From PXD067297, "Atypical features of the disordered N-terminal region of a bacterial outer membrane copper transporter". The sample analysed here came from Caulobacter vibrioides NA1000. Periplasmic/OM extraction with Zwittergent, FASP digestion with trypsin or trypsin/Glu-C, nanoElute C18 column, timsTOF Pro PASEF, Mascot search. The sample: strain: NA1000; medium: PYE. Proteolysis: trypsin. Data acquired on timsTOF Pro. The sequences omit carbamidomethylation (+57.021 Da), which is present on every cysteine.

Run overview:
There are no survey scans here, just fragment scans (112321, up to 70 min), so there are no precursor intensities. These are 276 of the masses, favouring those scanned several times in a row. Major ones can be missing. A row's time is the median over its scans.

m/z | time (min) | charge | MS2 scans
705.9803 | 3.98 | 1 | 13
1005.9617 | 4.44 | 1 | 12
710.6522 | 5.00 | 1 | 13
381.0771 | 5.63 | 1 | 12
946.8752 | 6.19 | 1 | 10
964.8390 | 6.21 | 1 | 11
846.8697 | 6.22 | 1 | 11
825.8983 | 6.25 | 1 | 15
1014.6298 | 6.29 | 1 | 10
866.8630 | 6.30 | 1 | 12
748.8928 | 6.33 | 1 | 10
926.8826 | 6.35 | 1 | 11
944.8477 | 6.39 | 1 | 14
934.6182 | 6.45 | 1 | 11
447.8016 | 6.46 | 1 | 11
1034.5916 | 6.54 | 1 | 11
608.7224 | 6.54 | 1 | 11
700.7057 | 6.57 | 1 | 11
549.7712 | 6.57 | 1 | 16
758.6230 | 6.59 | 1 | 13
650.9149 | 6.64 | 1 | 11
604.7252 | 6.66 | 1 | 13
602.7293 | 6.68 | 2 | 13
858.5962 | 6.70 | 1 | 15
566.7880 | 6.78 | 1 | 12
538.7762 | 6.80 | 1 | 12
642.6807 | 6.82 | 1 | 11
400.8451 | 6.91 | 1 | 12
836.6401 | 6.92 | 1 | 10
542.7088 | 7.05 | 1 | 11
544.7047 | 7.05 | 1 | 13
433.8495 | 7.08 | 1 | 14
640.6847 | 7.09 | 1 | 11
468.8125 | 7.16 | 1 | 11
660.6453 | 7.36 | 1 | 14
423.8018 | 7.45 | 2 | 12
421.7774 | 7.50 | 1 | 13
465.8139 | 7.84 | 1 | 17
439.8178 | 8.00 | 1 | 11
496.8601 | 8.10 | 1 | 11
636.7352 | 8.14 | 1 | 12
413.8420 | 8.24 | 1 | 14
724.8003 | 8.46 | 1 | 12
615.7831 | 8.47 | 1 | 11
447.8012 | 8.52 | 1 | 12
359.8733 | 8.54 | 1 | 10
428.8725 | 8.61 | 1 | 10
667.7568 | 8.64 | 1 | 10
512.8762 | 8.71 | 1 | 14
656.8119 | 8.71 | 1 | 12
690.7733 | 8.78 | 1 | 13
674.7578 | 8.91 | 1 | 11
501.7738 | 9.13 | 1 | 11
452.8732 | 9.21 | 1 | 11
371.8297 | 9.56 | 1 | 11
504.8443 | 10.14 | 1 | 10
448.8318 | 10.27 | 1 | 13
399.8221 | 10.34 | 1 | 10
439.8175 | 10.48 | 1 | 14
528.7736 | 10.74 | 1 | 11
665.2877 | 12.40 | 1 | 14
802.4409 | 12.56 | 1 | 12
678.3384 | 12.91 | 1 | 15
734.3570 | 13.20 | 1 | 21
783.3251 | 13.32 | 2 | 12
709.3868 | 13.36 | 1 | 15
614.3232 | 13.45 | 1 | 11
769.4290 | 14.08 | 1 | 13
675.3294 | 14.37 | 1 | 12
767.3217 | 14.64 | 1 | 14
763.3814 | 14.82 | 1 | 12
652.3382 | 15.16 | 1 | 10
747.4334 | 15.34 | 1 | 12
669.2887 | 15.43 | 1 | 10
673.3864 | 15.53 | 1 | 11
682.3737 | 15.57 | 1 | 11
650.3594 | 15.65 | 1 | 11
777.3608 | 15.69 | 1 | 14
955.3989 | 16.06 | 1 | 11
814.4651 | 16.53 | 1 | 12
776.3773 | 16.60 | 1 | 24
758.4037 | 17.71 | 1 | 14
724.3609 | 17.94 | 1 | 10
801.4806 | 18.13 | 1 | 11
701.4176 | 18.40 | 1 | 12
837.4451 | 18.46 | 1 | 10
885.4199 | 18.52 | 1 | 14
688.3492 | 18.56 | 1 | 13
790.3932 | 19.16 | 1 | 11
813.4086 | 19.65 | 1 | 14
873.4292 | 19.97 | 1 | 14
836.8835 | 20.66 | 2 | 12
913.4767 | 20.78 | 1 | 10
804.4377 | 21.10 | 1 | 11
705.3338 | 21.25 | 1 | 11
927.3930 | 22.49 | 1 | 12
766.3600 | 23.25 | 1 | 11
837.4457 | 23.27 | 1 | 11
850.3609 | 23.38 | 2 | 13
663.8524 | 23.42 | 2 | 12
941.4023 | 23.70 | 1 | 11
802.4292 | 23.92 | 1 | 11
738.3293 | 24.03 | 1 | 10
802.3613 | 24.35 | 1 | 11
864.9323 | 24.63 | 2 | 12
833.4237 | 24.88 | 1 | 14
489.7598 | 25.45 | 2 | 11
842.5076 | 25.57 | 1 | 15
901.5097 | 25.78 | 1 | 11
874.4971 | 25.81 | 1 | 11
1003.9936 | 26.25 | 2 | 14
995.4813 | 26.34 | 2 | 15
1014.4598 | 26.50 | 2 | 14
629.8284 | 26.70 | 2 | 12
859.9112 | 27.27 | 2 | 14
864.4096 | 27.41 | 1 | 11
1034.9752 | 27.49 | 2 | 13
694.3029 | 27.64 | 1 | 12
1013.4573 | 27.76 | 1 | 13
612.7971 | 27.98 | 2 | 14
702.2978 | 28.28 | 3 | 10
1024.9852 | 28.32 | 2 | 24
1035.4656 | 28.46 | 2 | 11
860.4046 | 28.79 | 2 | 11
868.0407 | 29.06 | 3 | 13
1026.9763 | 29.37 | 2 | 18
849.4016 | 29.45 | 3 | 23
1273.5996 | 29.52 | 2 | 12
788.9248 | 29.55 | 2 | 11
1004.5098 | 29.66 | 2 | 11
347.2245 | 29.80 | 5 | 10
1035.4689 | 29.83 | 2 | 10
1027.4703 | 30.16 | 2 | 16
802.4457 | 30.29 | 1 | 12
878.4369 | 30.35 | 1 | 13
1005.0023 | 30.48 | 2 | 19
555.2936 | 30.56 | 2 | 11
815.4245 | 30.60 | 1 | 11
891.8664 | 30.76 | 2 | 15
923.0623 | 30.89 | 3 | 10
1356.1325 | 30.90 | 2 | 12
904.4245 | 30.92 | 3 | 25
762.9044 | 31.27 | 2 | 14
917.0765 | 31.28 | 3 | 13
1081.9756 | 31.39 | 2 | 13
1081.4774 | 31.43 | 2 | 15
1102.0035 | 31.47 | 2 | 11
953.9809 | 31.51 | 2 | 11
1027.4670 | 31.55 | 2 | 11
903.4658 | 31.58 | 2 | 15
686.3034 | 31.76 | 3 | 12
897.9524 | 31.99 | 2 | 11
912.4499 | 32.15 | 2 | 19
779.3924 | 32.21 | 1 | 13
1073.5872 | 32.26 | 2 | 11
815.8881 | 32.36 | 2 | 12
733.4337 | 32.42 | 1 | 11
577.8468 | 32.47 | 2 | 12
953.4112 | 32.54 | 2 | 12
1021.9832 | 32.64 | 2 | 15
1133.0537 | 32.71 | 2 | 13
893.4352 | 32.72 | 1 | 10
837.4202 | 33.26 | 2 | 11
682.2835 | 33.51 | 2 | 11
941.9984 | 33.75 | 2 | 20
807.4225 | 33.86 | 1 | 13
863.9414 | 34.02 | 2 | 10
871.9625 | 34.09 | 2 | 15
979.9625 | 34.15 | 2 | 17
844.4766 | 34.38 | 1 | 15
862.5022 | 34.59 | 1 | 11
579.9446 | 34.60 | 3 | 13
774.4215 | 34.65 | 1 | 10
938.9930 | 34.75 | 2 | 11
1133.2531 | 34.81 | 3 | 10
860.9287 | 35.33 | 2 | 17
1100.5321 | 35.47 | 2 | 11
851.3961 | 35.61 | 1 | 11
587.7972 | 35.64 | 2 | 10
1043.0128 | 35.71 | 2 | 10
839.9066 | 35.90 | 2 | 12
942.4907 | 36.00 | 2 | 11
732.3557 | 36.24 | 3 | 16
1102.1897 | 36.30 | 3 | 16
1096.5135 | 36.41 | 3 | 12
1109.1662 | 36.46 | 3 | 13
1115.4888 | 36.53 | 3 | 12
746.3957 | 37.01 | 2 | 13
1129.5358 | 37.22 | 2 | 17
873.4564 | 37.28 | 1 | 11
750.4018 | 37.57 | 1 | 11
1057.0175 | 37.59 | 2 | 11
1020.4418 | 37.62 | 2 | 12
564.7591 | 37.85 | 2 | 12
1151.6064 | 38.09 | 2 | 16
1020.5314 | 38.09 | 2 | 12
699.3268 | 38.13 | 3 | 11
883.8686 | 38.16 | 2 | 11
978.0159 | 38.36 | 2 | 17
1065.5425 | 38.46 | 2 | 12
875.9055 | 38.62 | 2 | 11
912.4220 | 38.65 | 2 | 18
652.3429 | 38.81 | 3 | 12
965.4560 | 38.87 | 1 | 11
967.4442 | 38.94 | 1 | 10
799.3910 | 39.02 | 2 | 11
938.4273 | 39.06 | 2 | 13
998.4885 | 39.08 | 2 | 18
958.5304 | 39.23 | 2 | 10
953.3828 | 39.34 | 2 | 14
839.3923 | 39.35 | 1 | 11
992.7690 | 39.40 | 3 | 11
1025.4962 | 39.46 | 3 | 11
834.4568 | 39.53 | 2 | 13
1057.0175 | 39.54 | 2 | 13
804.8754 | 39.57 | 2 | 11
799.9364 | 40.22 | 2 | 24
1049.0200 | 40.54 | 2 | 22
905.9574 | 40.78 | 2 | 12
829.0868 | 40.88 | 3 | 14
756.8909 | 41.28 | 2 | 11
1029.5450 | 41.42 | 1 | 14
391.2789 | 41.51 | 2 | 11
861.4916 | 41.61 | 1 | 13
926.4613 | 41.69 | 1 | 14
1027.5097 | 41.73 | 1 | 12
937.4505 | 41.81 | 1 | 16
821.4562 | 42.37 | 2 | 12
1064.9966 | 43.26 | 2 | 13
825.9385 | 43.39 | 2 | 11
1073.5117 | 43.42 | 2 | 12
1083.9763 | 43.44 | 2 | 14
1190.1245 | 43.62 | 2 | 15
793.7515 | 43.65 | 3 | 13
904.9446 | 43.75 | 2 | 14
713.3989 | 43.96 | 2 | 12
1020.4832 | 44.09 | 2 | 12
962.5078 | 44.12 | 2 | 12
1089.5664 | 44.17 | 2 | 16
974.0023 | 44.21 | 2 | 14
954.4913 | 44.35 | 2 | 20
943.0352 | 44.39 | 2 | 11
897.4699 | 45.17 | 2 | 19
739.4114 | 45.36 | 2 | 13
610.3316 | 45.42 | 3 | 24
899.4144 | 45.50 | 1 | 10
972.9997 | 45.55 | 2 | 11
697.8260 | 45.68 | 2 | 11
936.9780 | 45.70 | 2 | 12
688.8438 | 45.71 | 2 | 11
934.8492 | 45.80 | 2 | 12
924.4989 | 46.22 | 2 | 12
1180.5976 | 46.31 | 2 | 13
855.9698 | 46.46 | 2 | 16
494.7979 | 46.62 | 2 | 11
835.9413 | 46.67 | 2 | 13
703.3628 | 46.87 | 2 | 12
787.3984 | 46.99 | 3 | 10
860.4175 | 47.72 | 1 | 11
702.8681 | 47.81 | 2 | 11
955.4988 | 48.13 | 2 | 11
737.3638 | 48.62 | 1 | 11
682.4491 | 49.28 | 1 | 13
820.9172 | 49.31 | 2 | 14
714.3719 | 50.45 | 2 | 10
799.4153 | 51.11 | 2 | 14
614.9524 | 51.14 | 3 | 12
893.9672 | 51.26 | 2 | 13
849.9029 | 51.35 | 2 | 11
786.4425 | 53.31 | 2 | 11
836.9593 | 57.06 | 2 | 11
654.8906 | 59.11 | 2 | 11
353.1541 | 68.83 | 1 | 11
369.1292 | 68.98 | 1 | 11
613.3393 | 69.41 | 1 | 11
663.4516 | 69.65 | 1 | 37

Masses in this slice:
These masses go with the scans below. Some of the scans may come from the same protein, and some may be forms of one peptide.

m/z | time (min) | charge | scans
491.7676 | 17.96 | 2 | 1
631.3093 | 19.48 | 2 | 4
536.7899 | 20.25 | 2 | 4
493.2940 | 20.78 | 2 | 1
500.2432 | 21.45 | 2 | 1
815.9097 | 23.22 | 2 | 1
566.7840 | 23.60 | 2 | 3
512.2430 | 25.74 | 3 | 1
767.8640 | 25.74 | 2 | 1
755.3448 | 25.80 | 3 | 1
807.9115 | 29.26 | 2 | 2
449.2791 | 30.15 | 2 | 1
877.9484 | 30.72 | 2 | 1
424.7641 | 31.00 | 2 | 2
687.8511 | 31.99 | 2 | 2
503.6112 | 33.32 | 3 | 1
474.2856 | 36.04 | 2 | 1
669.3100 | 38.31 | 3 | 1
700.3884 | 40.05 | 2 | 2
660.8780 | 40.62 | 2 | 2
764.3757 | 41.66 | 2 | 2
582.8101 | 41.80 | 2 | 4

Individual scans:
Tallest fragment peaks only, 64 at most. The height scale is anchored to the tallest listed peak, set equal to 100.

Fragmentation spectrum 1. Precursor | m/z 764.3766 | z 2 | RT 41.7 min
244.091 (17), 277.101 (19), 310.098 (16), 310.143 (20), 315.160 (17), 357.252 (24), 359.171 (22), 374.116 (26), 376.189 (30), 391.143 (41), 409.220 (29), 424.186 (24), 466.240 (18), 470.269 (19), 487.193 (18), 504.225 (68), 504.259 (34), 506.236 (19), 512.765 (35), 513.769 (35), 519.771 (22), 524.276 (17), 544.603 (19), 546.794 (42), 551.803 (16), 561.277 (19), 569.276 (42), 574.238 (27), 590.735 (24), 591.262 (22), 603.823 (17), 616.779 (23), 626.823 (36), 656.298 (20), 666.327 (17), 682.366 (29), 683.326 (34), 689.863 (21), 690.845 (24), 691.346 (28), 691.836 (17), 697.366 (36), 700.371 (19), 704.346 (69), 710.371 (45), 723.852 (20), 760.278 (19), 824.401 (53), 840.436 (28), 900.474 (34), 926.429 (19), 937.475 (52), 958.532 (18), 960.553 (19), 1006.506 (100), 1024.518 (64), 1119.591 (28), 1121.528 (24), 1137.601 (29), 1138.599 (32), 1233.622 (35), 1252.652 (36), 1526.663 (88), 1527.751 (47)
ID: THAVGPFNLSINEE
Estimated probability: 99%
What each peak is: 1006.506 b10-H2O | 704.346 y6 | 504.225 y4 | 1024.518 b10 | 824.401 b8 | 937.475 b9 | 710.371 b7 | 391.143 y3 | 1233.622 b12-H2O | 512.765 b10++ | 504.259 b10-NH3++ | 1138.599 b11 iso1 | 409.220 b4 | 682.366 a7 | 1137.601 b11 | 691.346 b13++ iso1 | 1119.591 b11-H2O | 574.238 y5-NH3 | 374.116 y3-NH3 | 690.845 b13++ | 359.171 int(PFN) | 591.262 y5 | 277.101 y2 | 466.240 b5 | 244.091 int(NE)

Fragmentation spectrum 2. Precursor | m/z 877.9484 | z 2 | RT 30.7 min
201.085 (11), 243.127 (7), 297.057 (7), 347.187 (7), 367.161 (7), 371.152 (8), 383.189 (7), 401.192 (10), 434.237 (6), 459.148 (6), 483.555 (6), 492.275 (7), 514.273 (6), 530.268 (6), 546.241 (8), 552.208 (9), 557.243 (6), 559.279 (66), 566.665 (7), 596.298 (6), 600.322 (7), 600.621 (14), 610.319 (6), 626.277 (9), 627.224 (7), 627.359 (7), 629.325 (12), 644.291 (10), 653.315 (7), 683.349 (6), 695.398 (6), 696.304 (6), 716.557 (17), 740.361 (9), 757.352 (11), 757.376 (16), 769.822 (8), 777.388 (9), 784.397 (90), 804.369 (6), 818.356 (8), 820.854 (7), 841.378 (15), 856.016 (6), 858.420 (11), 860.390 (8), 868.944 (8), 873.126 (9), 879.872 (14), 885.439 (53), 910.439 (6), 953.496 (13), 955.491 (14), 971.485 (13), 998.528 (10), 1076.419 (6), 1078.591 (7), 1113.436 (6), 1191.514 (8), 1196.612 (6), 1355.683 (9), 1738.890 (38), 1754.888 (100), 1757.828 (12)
ID: ISAQIDQ(deam)LTPQPTEGR
Estimated probability: 50%
What each peak is: 1754.888 p | 784.397 y7 | 559.279 y5 | 885.439 y8 | 757.376 b7 | 971.485 b9 | 953.496 b9-H2O | 998.528 y9 | 1355.683 y12 | 740.361 b7-NH3 | 868.944 p-H2O++ | 383.189 b4-NH3 | 610.319 b6-H2O | 1196.612 b11

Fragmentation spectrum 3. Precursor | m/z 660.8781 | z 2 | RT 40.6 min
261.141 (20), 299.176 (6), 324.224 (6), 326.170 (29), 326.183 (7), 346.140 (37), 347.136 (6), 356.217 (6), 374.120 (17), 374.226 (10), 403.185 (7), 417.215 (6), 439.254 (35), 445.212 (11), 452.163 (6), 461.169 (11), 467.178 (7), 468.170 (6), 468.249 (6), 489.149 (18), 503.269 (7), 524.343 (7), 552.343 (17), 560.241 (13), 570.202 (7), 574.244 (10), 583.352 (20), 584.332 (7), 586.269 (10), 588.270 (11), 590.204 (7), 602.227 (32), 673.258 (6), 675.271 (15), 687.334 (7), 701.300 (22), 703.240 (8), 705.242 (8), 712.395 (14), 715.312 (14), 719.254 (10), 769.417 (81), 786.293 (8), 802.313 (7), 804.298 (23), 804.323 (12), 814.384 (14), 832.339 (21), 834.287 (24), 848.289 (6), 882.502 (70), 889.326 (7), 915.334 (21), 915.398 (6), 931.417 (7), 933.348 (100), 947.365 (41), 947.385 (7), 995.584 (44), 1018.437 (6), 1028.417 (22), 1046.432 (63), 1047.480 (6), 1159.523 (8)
ID: DPILIGEPITPR
Estimated probability: 90%
What each peak is: 769.417 y7 | 882.502 y8 | 995.584 y9 | 439.254 b4 | 326.170 b3 | 583.352 y5 | 552.343 b5 | 712.395 y6 | 524.343 a5

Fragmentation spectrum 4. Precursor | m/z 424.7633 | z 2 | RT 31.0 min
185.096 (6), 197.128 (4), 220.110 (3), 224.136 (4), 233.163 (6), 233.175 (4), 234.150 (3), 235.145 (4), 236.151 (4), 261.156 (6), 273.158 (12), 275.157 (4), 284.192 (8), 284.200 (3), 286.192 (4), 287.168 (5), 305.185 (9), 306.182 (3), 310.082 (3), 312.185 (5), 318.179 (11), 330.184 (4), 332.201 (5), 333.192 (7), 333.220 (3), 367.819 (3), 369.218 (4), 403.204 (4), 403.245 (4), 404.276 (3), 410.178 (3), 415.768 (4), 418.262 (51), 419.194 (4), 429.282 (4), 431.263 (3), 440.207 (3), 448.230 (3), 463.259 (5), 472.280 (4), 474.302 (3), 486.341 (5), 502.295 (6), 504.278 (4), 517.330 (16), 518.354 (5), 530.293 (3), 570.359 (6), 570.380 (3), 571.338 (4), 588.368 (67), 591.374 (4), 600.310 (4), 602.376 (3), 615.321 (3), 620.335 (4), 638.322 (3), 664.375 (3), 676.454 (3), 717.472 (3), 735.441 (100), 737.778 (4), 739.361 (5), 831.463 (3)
ID: IFAVIASK
Estimated probability: 99%
What each peak is: 735.441 y7 | 588.368 y6 | 418.262 y4 | 517.330 y5 | 318.179 int(FAV) | 305.185 y3 | 233.163 a2 | 261.156 b2 | 570.359 y6-H2O | 332.201 b3 | 287.168 y3-H2O | 415.768 p-H2O++ | 571.338 y6-NH3 | 431.263 b4

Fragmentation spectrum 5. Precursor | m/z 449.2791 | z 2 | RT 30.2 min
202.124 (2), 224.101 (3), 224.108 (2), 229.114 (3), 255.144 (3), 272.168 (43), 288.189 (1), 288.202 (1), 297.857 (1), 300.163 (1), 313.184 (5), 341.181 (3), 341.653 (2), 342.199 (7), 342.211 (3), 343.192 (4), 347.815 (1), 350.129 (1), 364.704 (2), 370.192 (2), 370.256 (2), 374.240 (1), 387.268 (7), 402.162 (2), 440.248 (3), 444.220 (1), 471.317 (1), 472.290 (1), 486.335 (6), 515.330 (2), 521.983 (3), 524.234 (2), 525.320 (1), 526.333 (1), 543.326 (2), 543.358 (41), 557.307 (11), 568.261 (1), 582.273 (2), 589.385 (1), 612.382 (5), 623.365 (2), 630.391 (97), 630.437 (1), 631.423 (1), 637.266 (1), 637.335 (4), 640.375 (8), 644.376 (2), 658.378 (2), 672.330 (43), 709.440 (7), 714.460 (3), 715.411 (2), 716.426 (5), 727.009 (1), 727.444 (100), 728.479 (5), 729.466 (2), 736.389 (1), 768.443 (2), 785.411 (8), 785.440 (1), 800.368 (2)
ID: GLPSGVVLR
Estimated probability: 99%
What each peak is: 727.444 y7 | 630.391 y6 | 543.358 y5 | 709.440 y7-H2O | 387.268 y3 | 486.335 y4 | 612.382 y6-H2O | 440.248 int(PSGVV) | 341.181 int(PSGV) | 288.202 y2 | 526.333 y5-NH3

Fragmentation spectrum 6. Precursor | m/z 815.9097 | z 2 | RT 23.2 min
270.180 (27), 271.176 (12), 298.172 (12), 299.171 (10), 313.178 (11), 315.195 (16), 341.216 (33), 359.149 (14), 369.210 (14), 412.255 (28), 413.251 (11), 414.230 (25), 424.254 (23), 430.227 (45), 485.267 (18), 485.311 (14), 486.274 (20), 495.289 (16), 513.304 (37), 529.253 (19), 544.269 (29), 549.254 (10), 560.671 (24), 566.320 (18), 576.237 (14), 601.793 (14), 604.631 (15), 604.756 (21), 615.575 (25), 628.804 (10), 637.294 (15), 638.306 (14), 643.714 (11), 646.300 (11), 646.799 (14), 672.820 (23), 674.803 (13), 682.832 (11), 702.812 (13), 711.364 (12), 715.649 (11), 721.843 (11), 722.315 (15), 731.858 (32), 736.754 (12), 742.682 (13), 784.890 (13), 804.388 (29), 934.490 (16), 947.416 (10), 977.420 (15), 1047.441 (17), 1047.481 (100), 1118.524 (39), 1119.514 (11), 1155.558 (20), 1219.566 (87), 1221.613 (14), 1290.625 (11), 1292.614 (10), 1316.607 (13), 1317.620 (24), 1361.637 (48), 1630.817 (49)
ID: AVVAATADQM(ox)IGGDPAK
Estimated probability: 99%
What each peak is: 1047.481 y10 | 1219.566 y12 | 1630.817 p | 1361.637 y14 | 430.227 y4 | 1118.524 y11 | 513.304 b6 | 341.216 b4 | 544.269 y6 | 804.388 y8 | 412.255 b5 | 270.180 b3 | 672.820 y14-NH3++ | 1155.558 y12-CH4SO | 566.320 b7-H2O | 495.289 b6-H2O | 637.294 y13-NH3++ | 485.311 a6 | 1316.607 b14 | 298.172 y3-NH3 | 721.843 y15-H2O++ | 1290.625 y13

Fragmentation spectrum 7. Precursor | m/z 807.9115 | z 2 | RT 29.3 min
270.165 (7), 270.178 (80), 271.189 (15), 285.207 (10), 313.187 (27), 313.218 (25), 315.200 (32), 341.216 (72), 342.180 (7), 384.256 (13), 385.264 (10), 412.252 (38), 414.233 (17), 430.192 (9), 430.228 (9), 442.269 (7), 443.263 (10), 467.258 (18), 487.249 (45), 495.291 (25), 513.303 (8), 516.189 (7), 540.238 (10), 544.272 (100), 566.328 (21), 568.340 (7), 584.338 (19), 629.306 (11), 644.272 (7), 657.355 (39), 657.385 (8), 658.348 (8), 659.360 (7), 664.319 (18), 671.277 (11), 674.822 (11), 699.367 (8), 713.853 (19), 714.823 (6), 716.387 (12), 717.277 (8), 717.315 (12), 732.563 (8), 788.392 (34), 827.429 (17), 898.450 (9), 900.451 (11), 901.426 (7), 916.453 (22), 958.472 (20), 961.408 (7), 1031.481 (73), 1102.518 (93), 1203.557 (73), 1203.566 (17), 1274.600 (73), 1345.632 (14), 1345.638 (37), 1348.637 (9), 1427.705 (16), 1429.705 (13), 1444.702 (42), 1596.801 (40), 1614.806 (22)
Compared with scan 6, this peptide measures about 16.00 Da lighter. The peaks in common include that scan's b3, b4, b5, b6, y4 and y6. Moved by the same mass: that scan's y8 to 788.392, y10 to 1031.481, y11 to 1102.518, y12 to 1203.566, y13 to 1274.600.
ID: AVVAATADQMIGGDPAK
Estimated probability: 99%
What each peak is: 544.272 y6 | 1102.518 y11 | 270.178 b3 | 1274.600 y13 | 1031.481 y10 | 341.216 b4 | 487.249 y5 | 1444.702 y15 | 657.355 y7 | 412.252 b5 | 1345.638 y14 | 788.392 y8 | 315.200 y3 | 495.291 b6-H2O | 1614.806 p | 916.453 y9 | 566.328 b7-H2O | 958.472 b10 | 713.853 y15-H2O++ | 584.338 b7 | 664.319 y14-H2O++ | 827.429 b9 | 1203.566 y12 | 430.228 y4 | 898.450 y9-H2O | 699.367 b8 | 513.303 b6

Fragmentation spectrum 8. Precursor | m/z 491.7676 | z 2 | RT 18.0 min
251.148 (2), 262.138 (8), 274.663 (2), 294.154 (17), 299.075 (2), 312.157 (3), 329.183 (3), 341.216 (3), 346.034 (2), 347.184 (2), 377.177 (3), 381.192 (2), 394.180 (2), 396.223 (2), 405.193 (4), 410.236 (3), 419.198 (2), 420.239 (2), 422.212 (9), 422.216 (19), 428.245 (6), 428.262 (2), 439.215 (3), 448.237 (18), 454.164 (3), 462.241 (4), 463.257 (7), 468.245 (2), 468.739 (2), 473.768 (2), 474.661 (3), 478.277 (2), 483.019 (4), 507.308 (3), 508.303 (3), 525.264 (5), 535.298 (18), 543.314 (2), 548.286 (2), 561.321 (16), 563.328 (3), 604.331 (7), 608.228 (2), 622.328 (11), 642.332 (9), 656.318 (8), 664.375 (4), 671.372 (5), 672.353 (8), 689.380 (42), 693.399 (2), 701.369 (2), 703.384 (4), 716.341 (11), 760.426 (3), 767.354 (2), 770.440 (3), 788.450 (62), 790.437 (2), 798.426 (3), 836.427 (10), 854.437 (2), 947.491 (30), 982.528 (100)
ID: GHVQISVDK
Estimated probability: 99%
What each peak is: 982.528 p | 788.450 y7 | 689.380 y6 | 422.216 b4 | 448.237 y4 | 535.298 b5 | 294.154 b3 | 561.321 y5 | 622.328 b6 | 836.427 b8 | 262.138 y2 | 672.353 y6-NH3 | 463.257 y8++ | 428.245 int(VQIS) | 671.372 y6-H2O | 405.193 b4-NH3 | 703.384 b7-H2O | 341.216 int(VQI) | 329.183 int(QIS) | 770.440 y7-H2O | 478.277 int(HVQI) | 543.314 y5-H2O

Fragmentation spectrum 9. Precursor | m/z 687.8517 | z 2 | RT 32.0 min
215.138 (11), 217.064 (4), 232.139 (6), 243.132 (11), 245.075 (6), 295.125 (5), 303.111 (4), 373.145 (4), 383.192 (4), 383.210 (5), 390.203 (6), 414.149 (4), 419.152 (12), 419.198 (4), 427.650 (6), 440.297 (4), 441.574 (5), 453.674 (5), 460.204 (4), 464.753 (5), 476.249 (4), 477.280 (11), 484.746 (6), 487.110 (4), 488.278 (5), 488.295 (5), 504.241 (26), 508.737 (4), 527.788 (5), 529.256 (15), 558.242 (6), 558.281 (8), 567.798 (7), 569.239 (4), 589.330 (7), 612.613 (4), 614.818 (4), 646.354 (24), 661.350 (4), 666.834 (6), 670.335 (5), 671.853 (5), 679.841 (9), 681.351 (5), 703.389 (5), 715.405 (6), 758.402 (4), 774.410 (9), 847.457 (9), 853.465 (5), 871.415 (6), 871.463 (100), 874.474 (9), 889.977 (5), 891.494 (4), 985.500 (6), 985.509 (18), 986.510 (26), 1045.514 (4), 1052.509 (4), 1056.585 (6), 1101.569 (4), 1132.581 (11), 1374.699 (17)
ID: LEFNPQGTLAER
Estimated probability: 99%
What each peak is: 871.463 y8 | 504.241 b4 | 646.354 y6 | 985.509 y9 | 1374.699 p | 243.132 b2 | 1132.581 y10 | 215.138 a2 | 774.410 y7 | 558.281 y10-NH3++ | 589.330 y5 | 390.203 b3 | 484.746 y9-NH3++ | 853.465 y8-H2O | 488.278 y4 | 476.249 a4

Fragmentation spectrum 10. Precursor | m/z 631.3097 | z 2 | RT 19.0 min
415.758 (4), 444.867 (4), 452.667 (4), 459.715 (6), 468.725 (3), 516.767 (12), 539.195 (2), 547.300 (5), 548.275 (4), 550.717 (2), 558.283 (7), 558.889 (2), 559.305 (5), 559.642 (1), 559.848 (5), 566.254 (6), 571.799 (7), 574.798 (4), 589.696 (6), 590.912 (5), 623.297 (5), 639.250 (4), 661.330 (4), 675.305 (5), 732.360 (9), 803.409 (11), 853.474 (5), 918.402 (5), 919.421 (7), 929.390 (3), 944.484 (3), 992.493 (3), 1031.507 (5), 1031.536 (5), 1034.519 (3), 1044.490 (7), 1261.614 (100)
ID: MVIDAADRGDAK
Estimated probability: 99%
What each peak is: 1261.614 p | 803.409 y8 | 732.360 y7 | 1044.490 b10 | 459.715 y9++ | 1031.507 y10 | 661.330 y6

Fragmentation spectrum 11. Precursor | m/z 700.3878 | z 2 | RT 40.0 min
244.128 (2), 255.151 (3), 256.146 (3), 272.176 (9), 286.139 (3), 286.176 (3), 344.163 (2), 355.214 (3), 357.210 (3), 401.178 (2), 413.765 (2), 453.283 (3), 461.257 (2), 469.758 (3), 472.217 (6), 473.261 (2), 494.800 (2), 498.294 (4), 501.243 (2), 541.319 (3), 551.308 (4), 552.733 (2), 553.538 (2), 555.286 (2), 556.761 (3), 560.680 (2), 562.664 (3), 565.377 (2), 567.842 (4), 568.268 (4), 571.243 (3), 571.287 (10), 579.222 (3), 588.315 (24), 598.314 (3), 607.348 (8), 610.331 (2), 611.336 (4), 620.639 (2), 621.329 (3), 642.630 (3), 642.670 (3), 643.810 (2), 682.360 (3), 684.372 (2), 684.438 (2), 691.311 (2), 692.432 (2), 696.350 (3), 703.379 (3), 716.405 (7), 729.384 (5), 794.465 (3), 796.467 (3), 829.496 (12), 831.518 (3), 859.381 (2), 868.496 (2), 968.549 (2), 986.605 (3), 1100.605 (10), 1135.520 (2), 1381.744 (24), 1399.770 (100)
ID: WLDGVLKPVMNK
Estimated probability: 99%
What each peak is: 1399.770 p | 588.315 y5 | 829.496 y7 | 1100.605 y10 | 571.287 b5 | 272.176 a2 | 607.348 y11++ | 716.405 y6 | 472.217 b4 | 286.139 int(LDG) | 794.465 b7-H2O | 684.372 b6 | 968.549 y9-NH3 | 244.128 y2-NH3

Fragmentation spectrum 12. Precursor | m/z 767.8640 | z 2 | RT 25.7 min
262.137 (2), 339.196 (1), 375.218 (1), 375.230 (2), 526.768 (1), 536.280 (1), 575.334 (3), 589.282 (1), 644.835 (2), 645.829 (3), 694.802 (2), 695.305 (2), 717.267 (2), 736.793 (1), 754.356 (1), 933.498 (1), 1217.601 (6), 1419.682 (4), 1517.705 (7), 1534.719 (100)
ID: DMAFHDKDSLLDK
Estimated probability: 99%
What each peak is: 1217.601 y10 | 1419.682 y12 | 575.334 y5 | 695.305 b12++ iso1 | 262.137 y2 | 717.267 b6 | 694.802 b12++ | 526.768 y9-H2O++ | 375.218 y3

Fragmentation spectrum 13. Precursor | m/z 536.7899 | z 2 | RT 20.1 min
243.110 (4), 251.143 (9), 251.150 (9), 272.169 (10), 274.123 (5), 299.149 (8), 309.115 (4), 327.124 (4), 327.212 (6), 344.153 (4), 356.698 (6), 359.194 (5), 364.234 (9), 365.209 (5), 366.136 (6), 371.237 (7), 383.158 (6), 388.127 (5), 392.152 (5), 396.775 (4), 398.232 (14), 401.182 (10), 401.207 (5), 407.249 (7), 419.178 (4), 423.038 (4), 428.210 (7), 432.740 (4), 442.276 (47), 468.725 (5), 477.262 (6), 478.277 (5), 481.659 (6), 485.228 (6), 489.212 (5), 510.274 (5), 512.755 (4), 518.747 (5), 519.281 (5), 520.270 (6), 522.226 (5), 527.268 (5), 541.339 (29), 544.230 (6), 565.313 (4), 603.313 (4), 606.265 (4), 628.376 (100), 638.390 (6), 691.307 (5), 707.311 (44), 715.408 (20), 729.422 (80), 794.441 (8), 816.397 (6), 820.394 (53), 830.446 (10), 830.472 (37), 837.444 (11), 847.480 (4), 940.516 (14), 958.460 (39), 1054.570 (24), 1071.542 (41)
ID: GGQTTSVAVRP
Estimated probability: 99%
What each peak is: 628.376 y6 | 729.422 y7 | 442.276 y4 | 830.472 y8 | 541.339 y5 | 940.516 y9-H2O | 272.169 y2 | 371.237 y3 | 327.212 int(AVR) | 356.698 y7-NH3++ | 365.209 y7++ | 243.110 b3 | 327.124 b4-NH3 | 344.153 b4

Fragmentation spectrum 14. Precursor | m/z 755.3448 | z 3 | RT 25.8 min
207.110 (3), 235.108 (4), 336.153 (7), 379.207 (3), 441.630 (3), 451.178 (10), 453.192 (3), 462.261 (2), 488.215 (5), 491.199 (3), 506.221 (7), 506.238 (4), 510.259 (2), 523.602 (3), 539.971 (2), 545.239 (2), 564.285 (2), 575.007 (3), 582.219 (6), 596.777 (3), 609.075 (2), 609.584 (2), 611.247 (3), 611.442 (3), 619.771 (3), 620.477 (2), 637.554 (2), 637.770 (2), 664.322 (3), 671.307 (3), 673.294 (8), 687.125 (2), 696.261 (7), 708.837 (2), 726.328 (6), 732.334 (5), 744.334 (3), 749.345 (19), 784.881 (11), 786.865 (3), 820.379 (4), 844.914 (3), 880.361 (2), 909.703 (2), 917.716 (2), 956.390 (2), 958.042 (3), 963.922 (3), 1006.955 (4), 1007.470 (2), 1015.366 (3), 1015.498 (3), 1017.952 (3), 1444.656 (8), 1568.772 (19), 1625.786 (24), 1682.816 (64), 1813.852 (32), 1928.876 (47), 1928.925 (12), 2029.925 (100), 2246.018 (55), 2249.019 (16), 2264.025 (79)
ID: AYTDMGGPSGVTHAVAGDDSTVR
Estimated probability: 99%
What each peak is: 2029.925 y21 | 2264.025 p | 1682.816 y18 | 1928.876 y20 | 1813.852 y19 | 1625.786 y17 | 749.345 y7 | 1568.772 y16 | 784.881 y16++ | 451.178 b4 | 1444.656 b15 | 673.294 b14++ | 336.153 b3 | 696.261 b7 | 582.219 b5 | 1006.955 y21-NH3++ | 820.379 y8 | 235.108 b2 | 786.865 b17++ | 207.110 a2 | 664.322 y13++ | 379.207 int(HAVA) | 880.361 b9 | 564.285 y11++ | 462.261 y4 | 637.770 b13++

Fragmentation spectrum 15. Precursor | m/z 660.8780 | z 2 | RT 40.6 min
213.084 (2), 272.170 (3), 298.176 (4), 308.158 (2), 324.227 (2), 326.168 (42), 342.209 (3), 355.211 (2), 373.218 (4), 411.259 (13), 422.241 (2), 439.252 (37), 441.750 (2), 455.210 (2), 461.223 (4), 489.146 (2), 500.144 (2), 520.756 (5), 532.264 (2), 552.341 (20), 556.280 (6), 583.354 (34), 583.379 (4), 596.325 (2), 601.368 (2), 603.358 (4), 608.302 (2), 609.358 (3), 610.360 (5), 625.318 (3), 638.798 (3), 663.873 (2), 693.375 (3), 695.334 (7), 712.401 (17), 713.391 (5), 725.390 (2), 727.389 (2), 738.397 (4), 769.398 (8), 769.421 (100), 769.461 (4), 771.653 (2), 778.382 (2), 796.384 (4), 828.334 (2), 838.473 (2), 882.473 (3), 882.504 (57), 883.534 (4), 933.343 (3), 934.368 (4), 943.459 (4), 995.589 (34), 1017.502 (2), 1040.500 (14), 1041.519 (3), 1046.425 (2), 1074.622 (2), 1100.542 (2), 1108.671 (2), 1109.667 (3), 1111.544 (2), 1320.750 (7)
Same precursor as scan 3 and at about the same time. Recurring here: that scan's b3, b4, b5, y5, y6, y7, y8 and y9.
ID: DPILIGEPITPR
Estimated probability: 99%
What each peak is: 769.421 y7 | 882.504 y8 | 326.168 b3 | 439.252 b4 | 583.354 y5 | 995.589 y9 | 552.341 b5 | 712.401 y6 | 411.259 a4 | 1320.750 p | 738.397 b7 | 603.358 y11++ | 373.218 y3 | 298.176 a3 | 609.358 b6 | 272.170 y2 | 324.227 int(PIL) | 441.750 y8++ | 1108.671 y10 | 308.158 b3-H2O | 355.211 y3-H2O | 213.084 b2

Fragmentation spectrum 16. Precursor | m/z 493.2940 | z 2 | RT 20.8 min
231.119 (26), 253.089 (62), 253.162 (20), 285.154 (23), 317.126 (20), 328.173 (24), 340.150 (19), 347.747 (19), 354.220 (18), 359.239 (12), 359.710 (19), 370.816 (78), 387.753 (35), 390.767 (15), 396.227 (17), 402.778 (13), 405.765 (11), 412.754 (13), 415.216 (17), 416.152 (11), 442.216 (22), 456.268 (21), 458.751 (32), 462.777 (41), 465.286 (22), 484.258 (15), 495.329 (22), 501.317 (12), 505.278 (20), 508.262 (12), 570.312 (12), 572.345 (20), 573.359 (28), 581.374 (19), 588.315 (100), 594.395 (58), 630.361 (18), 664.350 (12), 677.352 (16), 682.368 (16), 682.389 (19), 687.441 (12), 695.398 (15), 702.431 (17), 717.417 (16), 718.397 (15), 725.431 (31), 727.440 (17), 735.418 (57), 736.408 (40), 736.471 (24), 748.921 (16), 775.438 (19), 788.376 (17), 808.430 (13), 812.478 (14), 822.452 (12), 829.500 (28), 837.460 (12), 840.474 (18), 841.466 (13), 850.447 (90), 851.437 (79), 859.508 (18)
ID: GVLKPVMNK
Estimated probability: 98%
What each peak is: 588.315 y5 | 594.395 b6 | 725.431 b7 | 829.500 y7 | 495.329 b5 | 456.268 y8-NH3++ | 354.220 b7-H2O++ | 812.478 y7-NH3 | 822.452 b8-NH3

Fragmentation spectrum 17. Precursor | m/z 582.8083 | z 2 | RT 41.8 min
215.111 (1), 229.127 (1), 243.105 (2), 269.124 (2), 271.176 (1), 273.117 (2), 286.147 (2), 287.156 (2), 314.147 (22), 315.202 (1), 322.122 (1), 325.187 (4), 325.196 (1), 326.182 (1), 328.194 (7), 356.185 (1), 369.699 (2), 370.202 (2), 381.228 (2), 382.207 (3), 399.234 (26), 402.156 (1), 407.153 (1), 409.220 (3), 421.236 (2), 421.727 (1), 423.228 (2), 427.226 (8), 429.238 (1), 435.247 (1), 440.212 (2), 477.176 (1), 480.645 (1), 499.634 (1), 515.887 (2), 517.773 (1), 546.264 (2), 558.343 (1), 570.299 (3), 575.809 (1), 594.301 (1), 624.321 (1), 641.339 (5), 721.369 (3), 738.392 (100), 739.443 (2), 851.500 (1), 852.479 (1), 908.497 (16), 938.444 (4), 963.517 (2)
ID: AGGAGIPAFFTR
Estimated probability: 99%
What each peak is: 738.392 y6 | 399.234 a6 | 314.147 b5 | 908.497 y8 | 427.226 b6 | 641.339 y5 | 570.299 y4 | 409.220 b6-H2O | 721.369 y6-NH3 | 369.699 y6++ | 423.228 y3 | 624.321 y5-NH3

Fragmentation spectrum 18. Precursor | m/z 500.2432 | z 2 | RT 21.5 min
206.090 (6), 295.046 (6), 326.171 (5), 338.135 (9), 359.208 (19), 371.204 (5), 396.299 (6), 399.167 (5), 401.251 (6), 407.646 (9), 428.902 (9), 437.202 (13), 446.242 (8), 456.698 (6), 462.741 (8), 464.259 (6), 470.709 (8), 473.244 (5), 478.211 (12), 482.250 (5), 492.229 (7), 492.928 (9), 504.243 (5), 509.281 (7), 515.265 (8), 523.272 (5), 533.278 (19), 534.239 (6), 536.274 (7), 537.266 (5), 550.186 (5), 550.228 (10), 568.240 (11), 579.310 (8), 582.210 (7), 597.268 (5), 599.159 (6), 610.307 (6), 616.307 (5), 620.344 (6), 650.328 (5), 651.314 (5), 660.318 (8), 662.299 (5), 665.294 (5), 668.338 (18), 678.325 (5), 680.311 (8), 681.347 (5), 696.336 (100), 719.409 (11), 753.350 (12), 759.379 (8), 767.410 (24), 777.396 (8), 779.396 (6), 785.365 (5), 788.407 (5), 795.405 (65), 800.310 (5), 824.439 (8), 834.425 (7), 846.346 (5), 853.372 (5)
ID: KMVSSYVGE
Estimated probability: 95%
What each peak is: 696.336 b6 | 795.405 b7 | 767.410 a7 | 359.208 b3 | 533.278 b5 | 668.338 a6 | 437.202 int(VSSY) | 338.135 int(SSY) | 446.242 b4 | 515.265 b5-H2O | 777.396 b7-H2O | 678.325 b6-H2O | 853.372 y8-H2O

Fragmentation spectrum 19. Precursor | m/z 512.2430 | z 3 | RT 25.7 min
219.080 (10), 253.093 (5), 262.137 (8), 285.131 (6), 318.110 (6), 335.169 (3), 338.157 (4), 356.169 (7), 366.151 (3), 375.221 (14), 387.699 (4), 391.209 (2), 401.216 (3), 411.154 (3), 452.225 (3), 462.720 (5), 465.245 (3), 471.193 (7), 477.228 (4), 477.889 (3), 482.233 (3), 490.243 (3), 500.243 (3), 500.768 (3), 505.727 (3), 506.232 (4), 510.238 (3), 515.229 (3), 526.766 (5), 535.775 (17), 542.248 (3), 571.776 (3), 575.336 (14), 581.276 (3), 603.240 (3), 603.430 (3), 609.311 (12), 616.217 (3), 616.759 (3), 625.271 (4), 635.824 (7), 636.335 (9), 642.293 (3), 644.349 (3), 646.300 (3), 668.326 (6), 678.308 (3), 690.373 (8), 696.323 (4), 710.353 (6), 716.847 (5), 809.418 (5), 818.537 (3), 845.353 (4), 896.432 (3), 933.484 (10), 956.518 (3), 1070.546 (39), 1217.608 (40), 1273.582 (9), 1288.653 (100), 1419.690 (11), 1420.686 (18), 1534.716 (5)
Same neutral mass as scan 12, in a different charge state and at about the same time. Recurring here: that scan's y2, y3, y5, y10 and y12.
ID: DMAFHDKDSLLDK
Estimated probability: 99%
What each peak is: 1288.653 y11 | 1217.608 y10 | 1070.546 y9 | 1420.686 y12 iso1 | 535.775 y9++ | 575.336 y5 | 375.221 y3 | 609.311 y10++ | 1419.690 y12 | 219.080 a2 | 933.484 y8 | 1273.582 b11 | 690.373 y6 | 262.137 y2 | 356.169 int(AFH) | 635.824 y11-H2O++ | 471.193 int(AFHD) | 285.131 int(FH) | 710.353 y12++ | 318.110 b3 | 1534.716 p | 253.093 int(HD) | 526.766 y9-H2O++ | 506.232 p-H2O+++ | 845.353 b7 | 401.216 y7-NH3++

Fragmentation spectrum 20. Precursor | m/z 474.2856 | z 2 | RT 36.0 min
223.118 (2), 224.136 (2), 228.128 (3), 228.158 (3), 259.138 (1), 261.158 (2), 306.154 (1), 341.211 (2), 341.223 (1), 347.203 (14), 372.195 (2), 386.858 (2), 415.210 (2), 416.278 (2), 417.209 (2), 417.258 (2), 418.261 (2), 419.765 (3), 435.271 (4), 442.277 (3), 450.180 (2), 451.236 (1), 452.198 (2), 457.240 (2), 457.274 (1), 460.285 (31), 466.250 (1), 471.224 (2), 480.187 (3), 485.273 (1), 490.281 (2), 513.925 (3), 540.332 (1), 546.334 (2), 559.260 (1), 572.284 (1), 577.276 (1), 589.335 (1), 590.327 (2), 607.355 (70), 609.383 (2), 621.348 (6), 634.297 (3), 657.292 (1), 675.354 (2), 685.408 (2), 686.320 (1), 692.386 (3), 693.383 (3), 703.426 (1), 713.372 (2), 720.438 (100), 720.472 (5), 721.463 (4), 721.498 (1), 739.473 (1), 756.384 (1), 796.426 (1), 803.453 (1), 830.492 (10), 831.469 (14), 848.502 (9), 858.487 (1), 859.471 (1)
ID: VQLFLATR
Estimated probability: 99%
What each peak is: 720.438 y6 | 607.355 y5 | 460.285 y4 | 831.469 y7-NH3 | 347.203 y3 | 830.492 y7-H2O | 848.502 y7 | 442.277 y4-H2O | 590.327 y5-NH3 | 261.158 int(LF) | 341.223 b3 | 589.335 y5-H2O | 259.138 y2-NH3

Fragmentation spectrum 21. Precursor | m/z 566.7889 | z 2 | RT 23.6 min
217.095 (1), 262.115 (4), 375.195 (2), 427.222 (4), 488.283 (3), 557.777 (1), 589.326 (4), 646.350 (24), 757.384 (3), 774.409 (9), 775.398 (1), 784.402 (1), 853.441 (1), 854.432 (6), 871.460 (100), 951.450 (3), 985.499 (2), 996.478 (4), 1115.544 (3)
Compared with scan 9, the neutral mass is about 242.13 Da lighter. Recurring here: that scan's y4, y5, y6, y7, y8 and y9. Shifted by that mass: that scan's b4 to 262.115 (b2 here).
ID: FNPQGTLAER
Estimated probability: 99%
What each peak is: 871.460 y8 | 646.350 y6 | 774.409 y7 | 854.432 y8-NH3 | 262.115 b2 | 589.326 y5 | 427.222 y8-H2O++ | 757.384 y7-NH3 | 488.283 y4 | 985.499 y9 | 375.195 y3 | 557.777 p-H2O++ | 853.441 y8-H2O

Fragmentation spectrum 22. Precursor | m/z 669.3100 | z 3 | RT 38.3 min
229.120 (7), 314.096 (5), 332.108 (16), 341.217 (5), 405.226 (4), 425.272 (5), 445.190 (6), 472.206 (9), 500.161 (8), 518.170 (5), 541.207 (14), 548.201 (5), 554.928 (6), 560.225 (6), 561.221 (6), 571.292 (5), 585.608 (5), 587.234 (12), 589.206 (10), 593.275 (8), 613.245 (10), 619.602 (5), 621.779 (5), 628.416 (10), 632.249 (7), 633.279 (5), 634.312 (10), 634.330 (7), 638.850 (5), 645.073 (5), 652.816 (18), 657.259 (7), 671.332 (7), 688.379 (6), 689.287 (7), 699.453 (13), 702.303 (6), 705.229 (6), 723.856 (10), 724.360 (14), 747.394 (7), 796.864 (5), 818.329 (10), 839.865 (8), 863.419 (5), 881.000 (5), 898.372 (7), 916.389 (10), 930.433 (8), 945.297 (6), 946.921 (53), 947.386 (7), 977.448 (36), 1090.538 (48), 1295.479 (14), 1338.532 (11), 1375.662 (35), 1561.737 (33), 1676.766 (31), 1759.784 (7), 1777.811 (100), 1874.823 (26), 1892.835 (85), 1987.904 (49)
ID: LDTDDAADVIDDLDDTKR
Estimated probability: 99%
What each peak is: 1777.811 y16 | 1892.835 y17 | 946.921 y17++ | 1090.538 y9 | 977.448 y8 | 1375.662 y12 | 1561.737 y14 | 1676.766 y15 | 1874.823 y17-H2O | 652.816 y11++ | 332.108 int(DTD) | 724.360 y13++ iso1 | 916.389 b9 | 723.856 y13++ | 634.312 y5 | 613.245 b6-H2O | 593.275 y16+++ | 229.120 b2 | 1759.784 y16-H2O | 898.372 b9-H2O | 747.394 y6 | 560.225 b5 | 445.190 b4 | 702.303 b7 | 314.096 int(DTD-H2O)

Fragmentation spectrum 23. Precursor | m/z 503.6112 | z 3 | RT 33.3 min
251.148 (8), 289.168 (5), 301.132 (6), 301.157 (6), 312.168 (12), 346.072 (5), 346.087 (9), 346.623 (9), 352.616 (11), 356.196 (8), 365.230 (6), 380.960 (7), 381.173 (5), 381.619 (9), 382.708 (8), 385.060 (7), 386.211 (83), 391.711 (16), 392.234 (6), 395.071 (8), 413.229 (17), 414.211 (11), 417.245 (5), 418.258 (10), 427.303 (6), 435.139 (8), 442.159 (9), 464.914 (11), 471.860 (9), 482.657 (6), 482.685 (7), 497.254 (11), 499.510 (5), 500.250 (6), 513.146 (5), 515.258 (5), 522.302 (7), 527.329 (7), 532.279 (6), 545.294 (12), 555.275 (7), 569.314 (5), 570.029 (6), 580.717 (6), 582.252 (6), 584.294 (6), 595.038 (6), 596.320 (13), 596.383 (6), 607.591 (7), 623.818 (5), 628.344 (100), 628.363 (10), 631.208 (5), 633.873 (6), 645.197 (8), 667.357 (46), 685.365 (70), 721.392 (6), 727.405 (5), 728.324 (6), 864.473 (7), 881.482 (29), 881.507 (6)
ID: YHLISAPVIEPGGR
Estimated probability: 99%
What each peak is: 628.344 y6 | 386.211 y4 | 685.365 b6 | 667.357 b6-H2O | 881.482 b8 | 391.711 b7++ | 596.320 b5-H2O | 497.254 y5-H2O | 414.211 b3 | 251.148 int(HL) | 382.708 b7-H2O++ | 301.132 b2 | 515.258 y5 | 727.405 y7

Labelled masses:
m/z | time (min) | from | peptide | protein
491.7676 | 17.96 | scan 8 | GHVQISVDK | Peptidase, M14 family (A0A0H3C5L8)
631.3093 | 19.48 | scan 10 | MVIDAADRGDAK | Magnesium transporter MgtE (A0A0H3CA80)
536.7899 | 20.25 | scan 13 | GGQTTSVAVRP | cpaB
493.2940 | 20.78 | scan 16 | GVLKPVMNK | Peptidase, M14 family (A0A0H3C5L8)
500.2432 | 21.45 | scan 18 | KMVSSYVGE | Succinyl-CoA:3-ketoacid-coenzyme A transferase subunit A (A0A0H3C5D7)
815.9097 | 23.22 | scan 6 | AVVAATADQM(ox)IGGDPAK | cpaB
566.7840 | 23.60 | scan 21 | FNPQGTLAER | Succinyl-CoA:3-ketoacid-coenzyme A transferase subunit A (A0A0H3C5D7)
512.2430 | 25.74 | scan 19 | DMAFHDKDSLLDK | Peptidase, M14 family (A0A0H3C5L8)
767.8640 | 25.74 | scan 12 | DMAFHDKDSLLDK | Peptidase, M14 family (A0A0H3C5L8)
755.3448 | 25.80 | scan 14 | AYTDMGGPSGVTHAVAGDDSTVR | cpaB
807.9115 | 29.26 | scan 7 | AVVAATADQMIGGDPAK | cpaB
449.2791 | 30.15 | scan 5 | GLPSGVVLR | bcerS
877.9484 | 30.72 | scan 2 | ISAQIDQ(deam)LTPQPTEGR (uncertain) | bcerS, if the peptide is right
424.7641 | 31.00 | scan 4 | IFAVIASK | Peptidase, M14 family (A0A0H3C5L8)
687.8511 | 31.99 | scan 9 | LEFNPQGTLAER | Succinyl-CoA:3-ketoacid-coenzyme A transferase subunit A (A0A0H3C5D7)
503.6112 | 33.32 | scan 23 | YHLISAPVIEPGGR | Magnesium transporter MgtE (A0A0H3CA80)
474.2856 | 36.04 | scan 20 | VQLFLATR | bcerS
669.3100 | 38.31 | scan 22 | LDTDDAADVIDDLDDTKR | Magnesium transporter MgtE (A0A0H3CA80)
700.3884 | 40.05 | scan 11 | WLDGVLKPVMNK | Peptidase, M14 family (A0A0H3C5L8)
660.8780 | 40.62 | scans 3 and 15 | DPILIGEPITPR | cpaB
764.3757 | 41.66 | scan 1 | THAVGPFNLSINEE | bcerS
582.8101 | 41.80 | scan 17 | AGGAGIPAFFTR | Succinyl-CoA:3-ketoacid-coenzyme A transferase subunit A (A0A0H3C5D7)

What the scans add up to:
- Scans 1, 5 and 20: 3 peptides of Bacterial ceramide synthase (bcerS, A0A0H3C8X0). These scans cover residues 63-70, 127-140 and 200-208 of its 384 residues. Scan 2 may belong here too.
- Scans 3, 6, 7, 13, 14 and 15: 4 peptides of Pilus assembly protein CpaB (cpaB, A0A0H3CC71). These scans cover residues 105-121, 130-141, 261-283 and 287-297 of its 297 residues.
- Scans 4, 8, 11, 12, 16 and 19: 5 peptides of Peptidase, M14 family (CCNA_00313, A0A0H3C5L8). These scans cover residues 102-109, 144-156, 260-271 and 480-488 of its 609 residues.
- Scans 9, 17, 18 and 21: 4 peptides of Succinyl-CoA:3-ketoacid-coenzyme A transferase subunit A (CCNA_00206, A0A0H3C5D7). These scans cover residues 74-82, 97-108 and 111-122 of its 236 residues.
- Scans 10, 22 and 23: 3 peptides of Magnesium transporter MgtE (CCNA_02256, A0A0H3CA80). These scans cover residues 50-61, 130-147 and 264-277 of its 489 residues.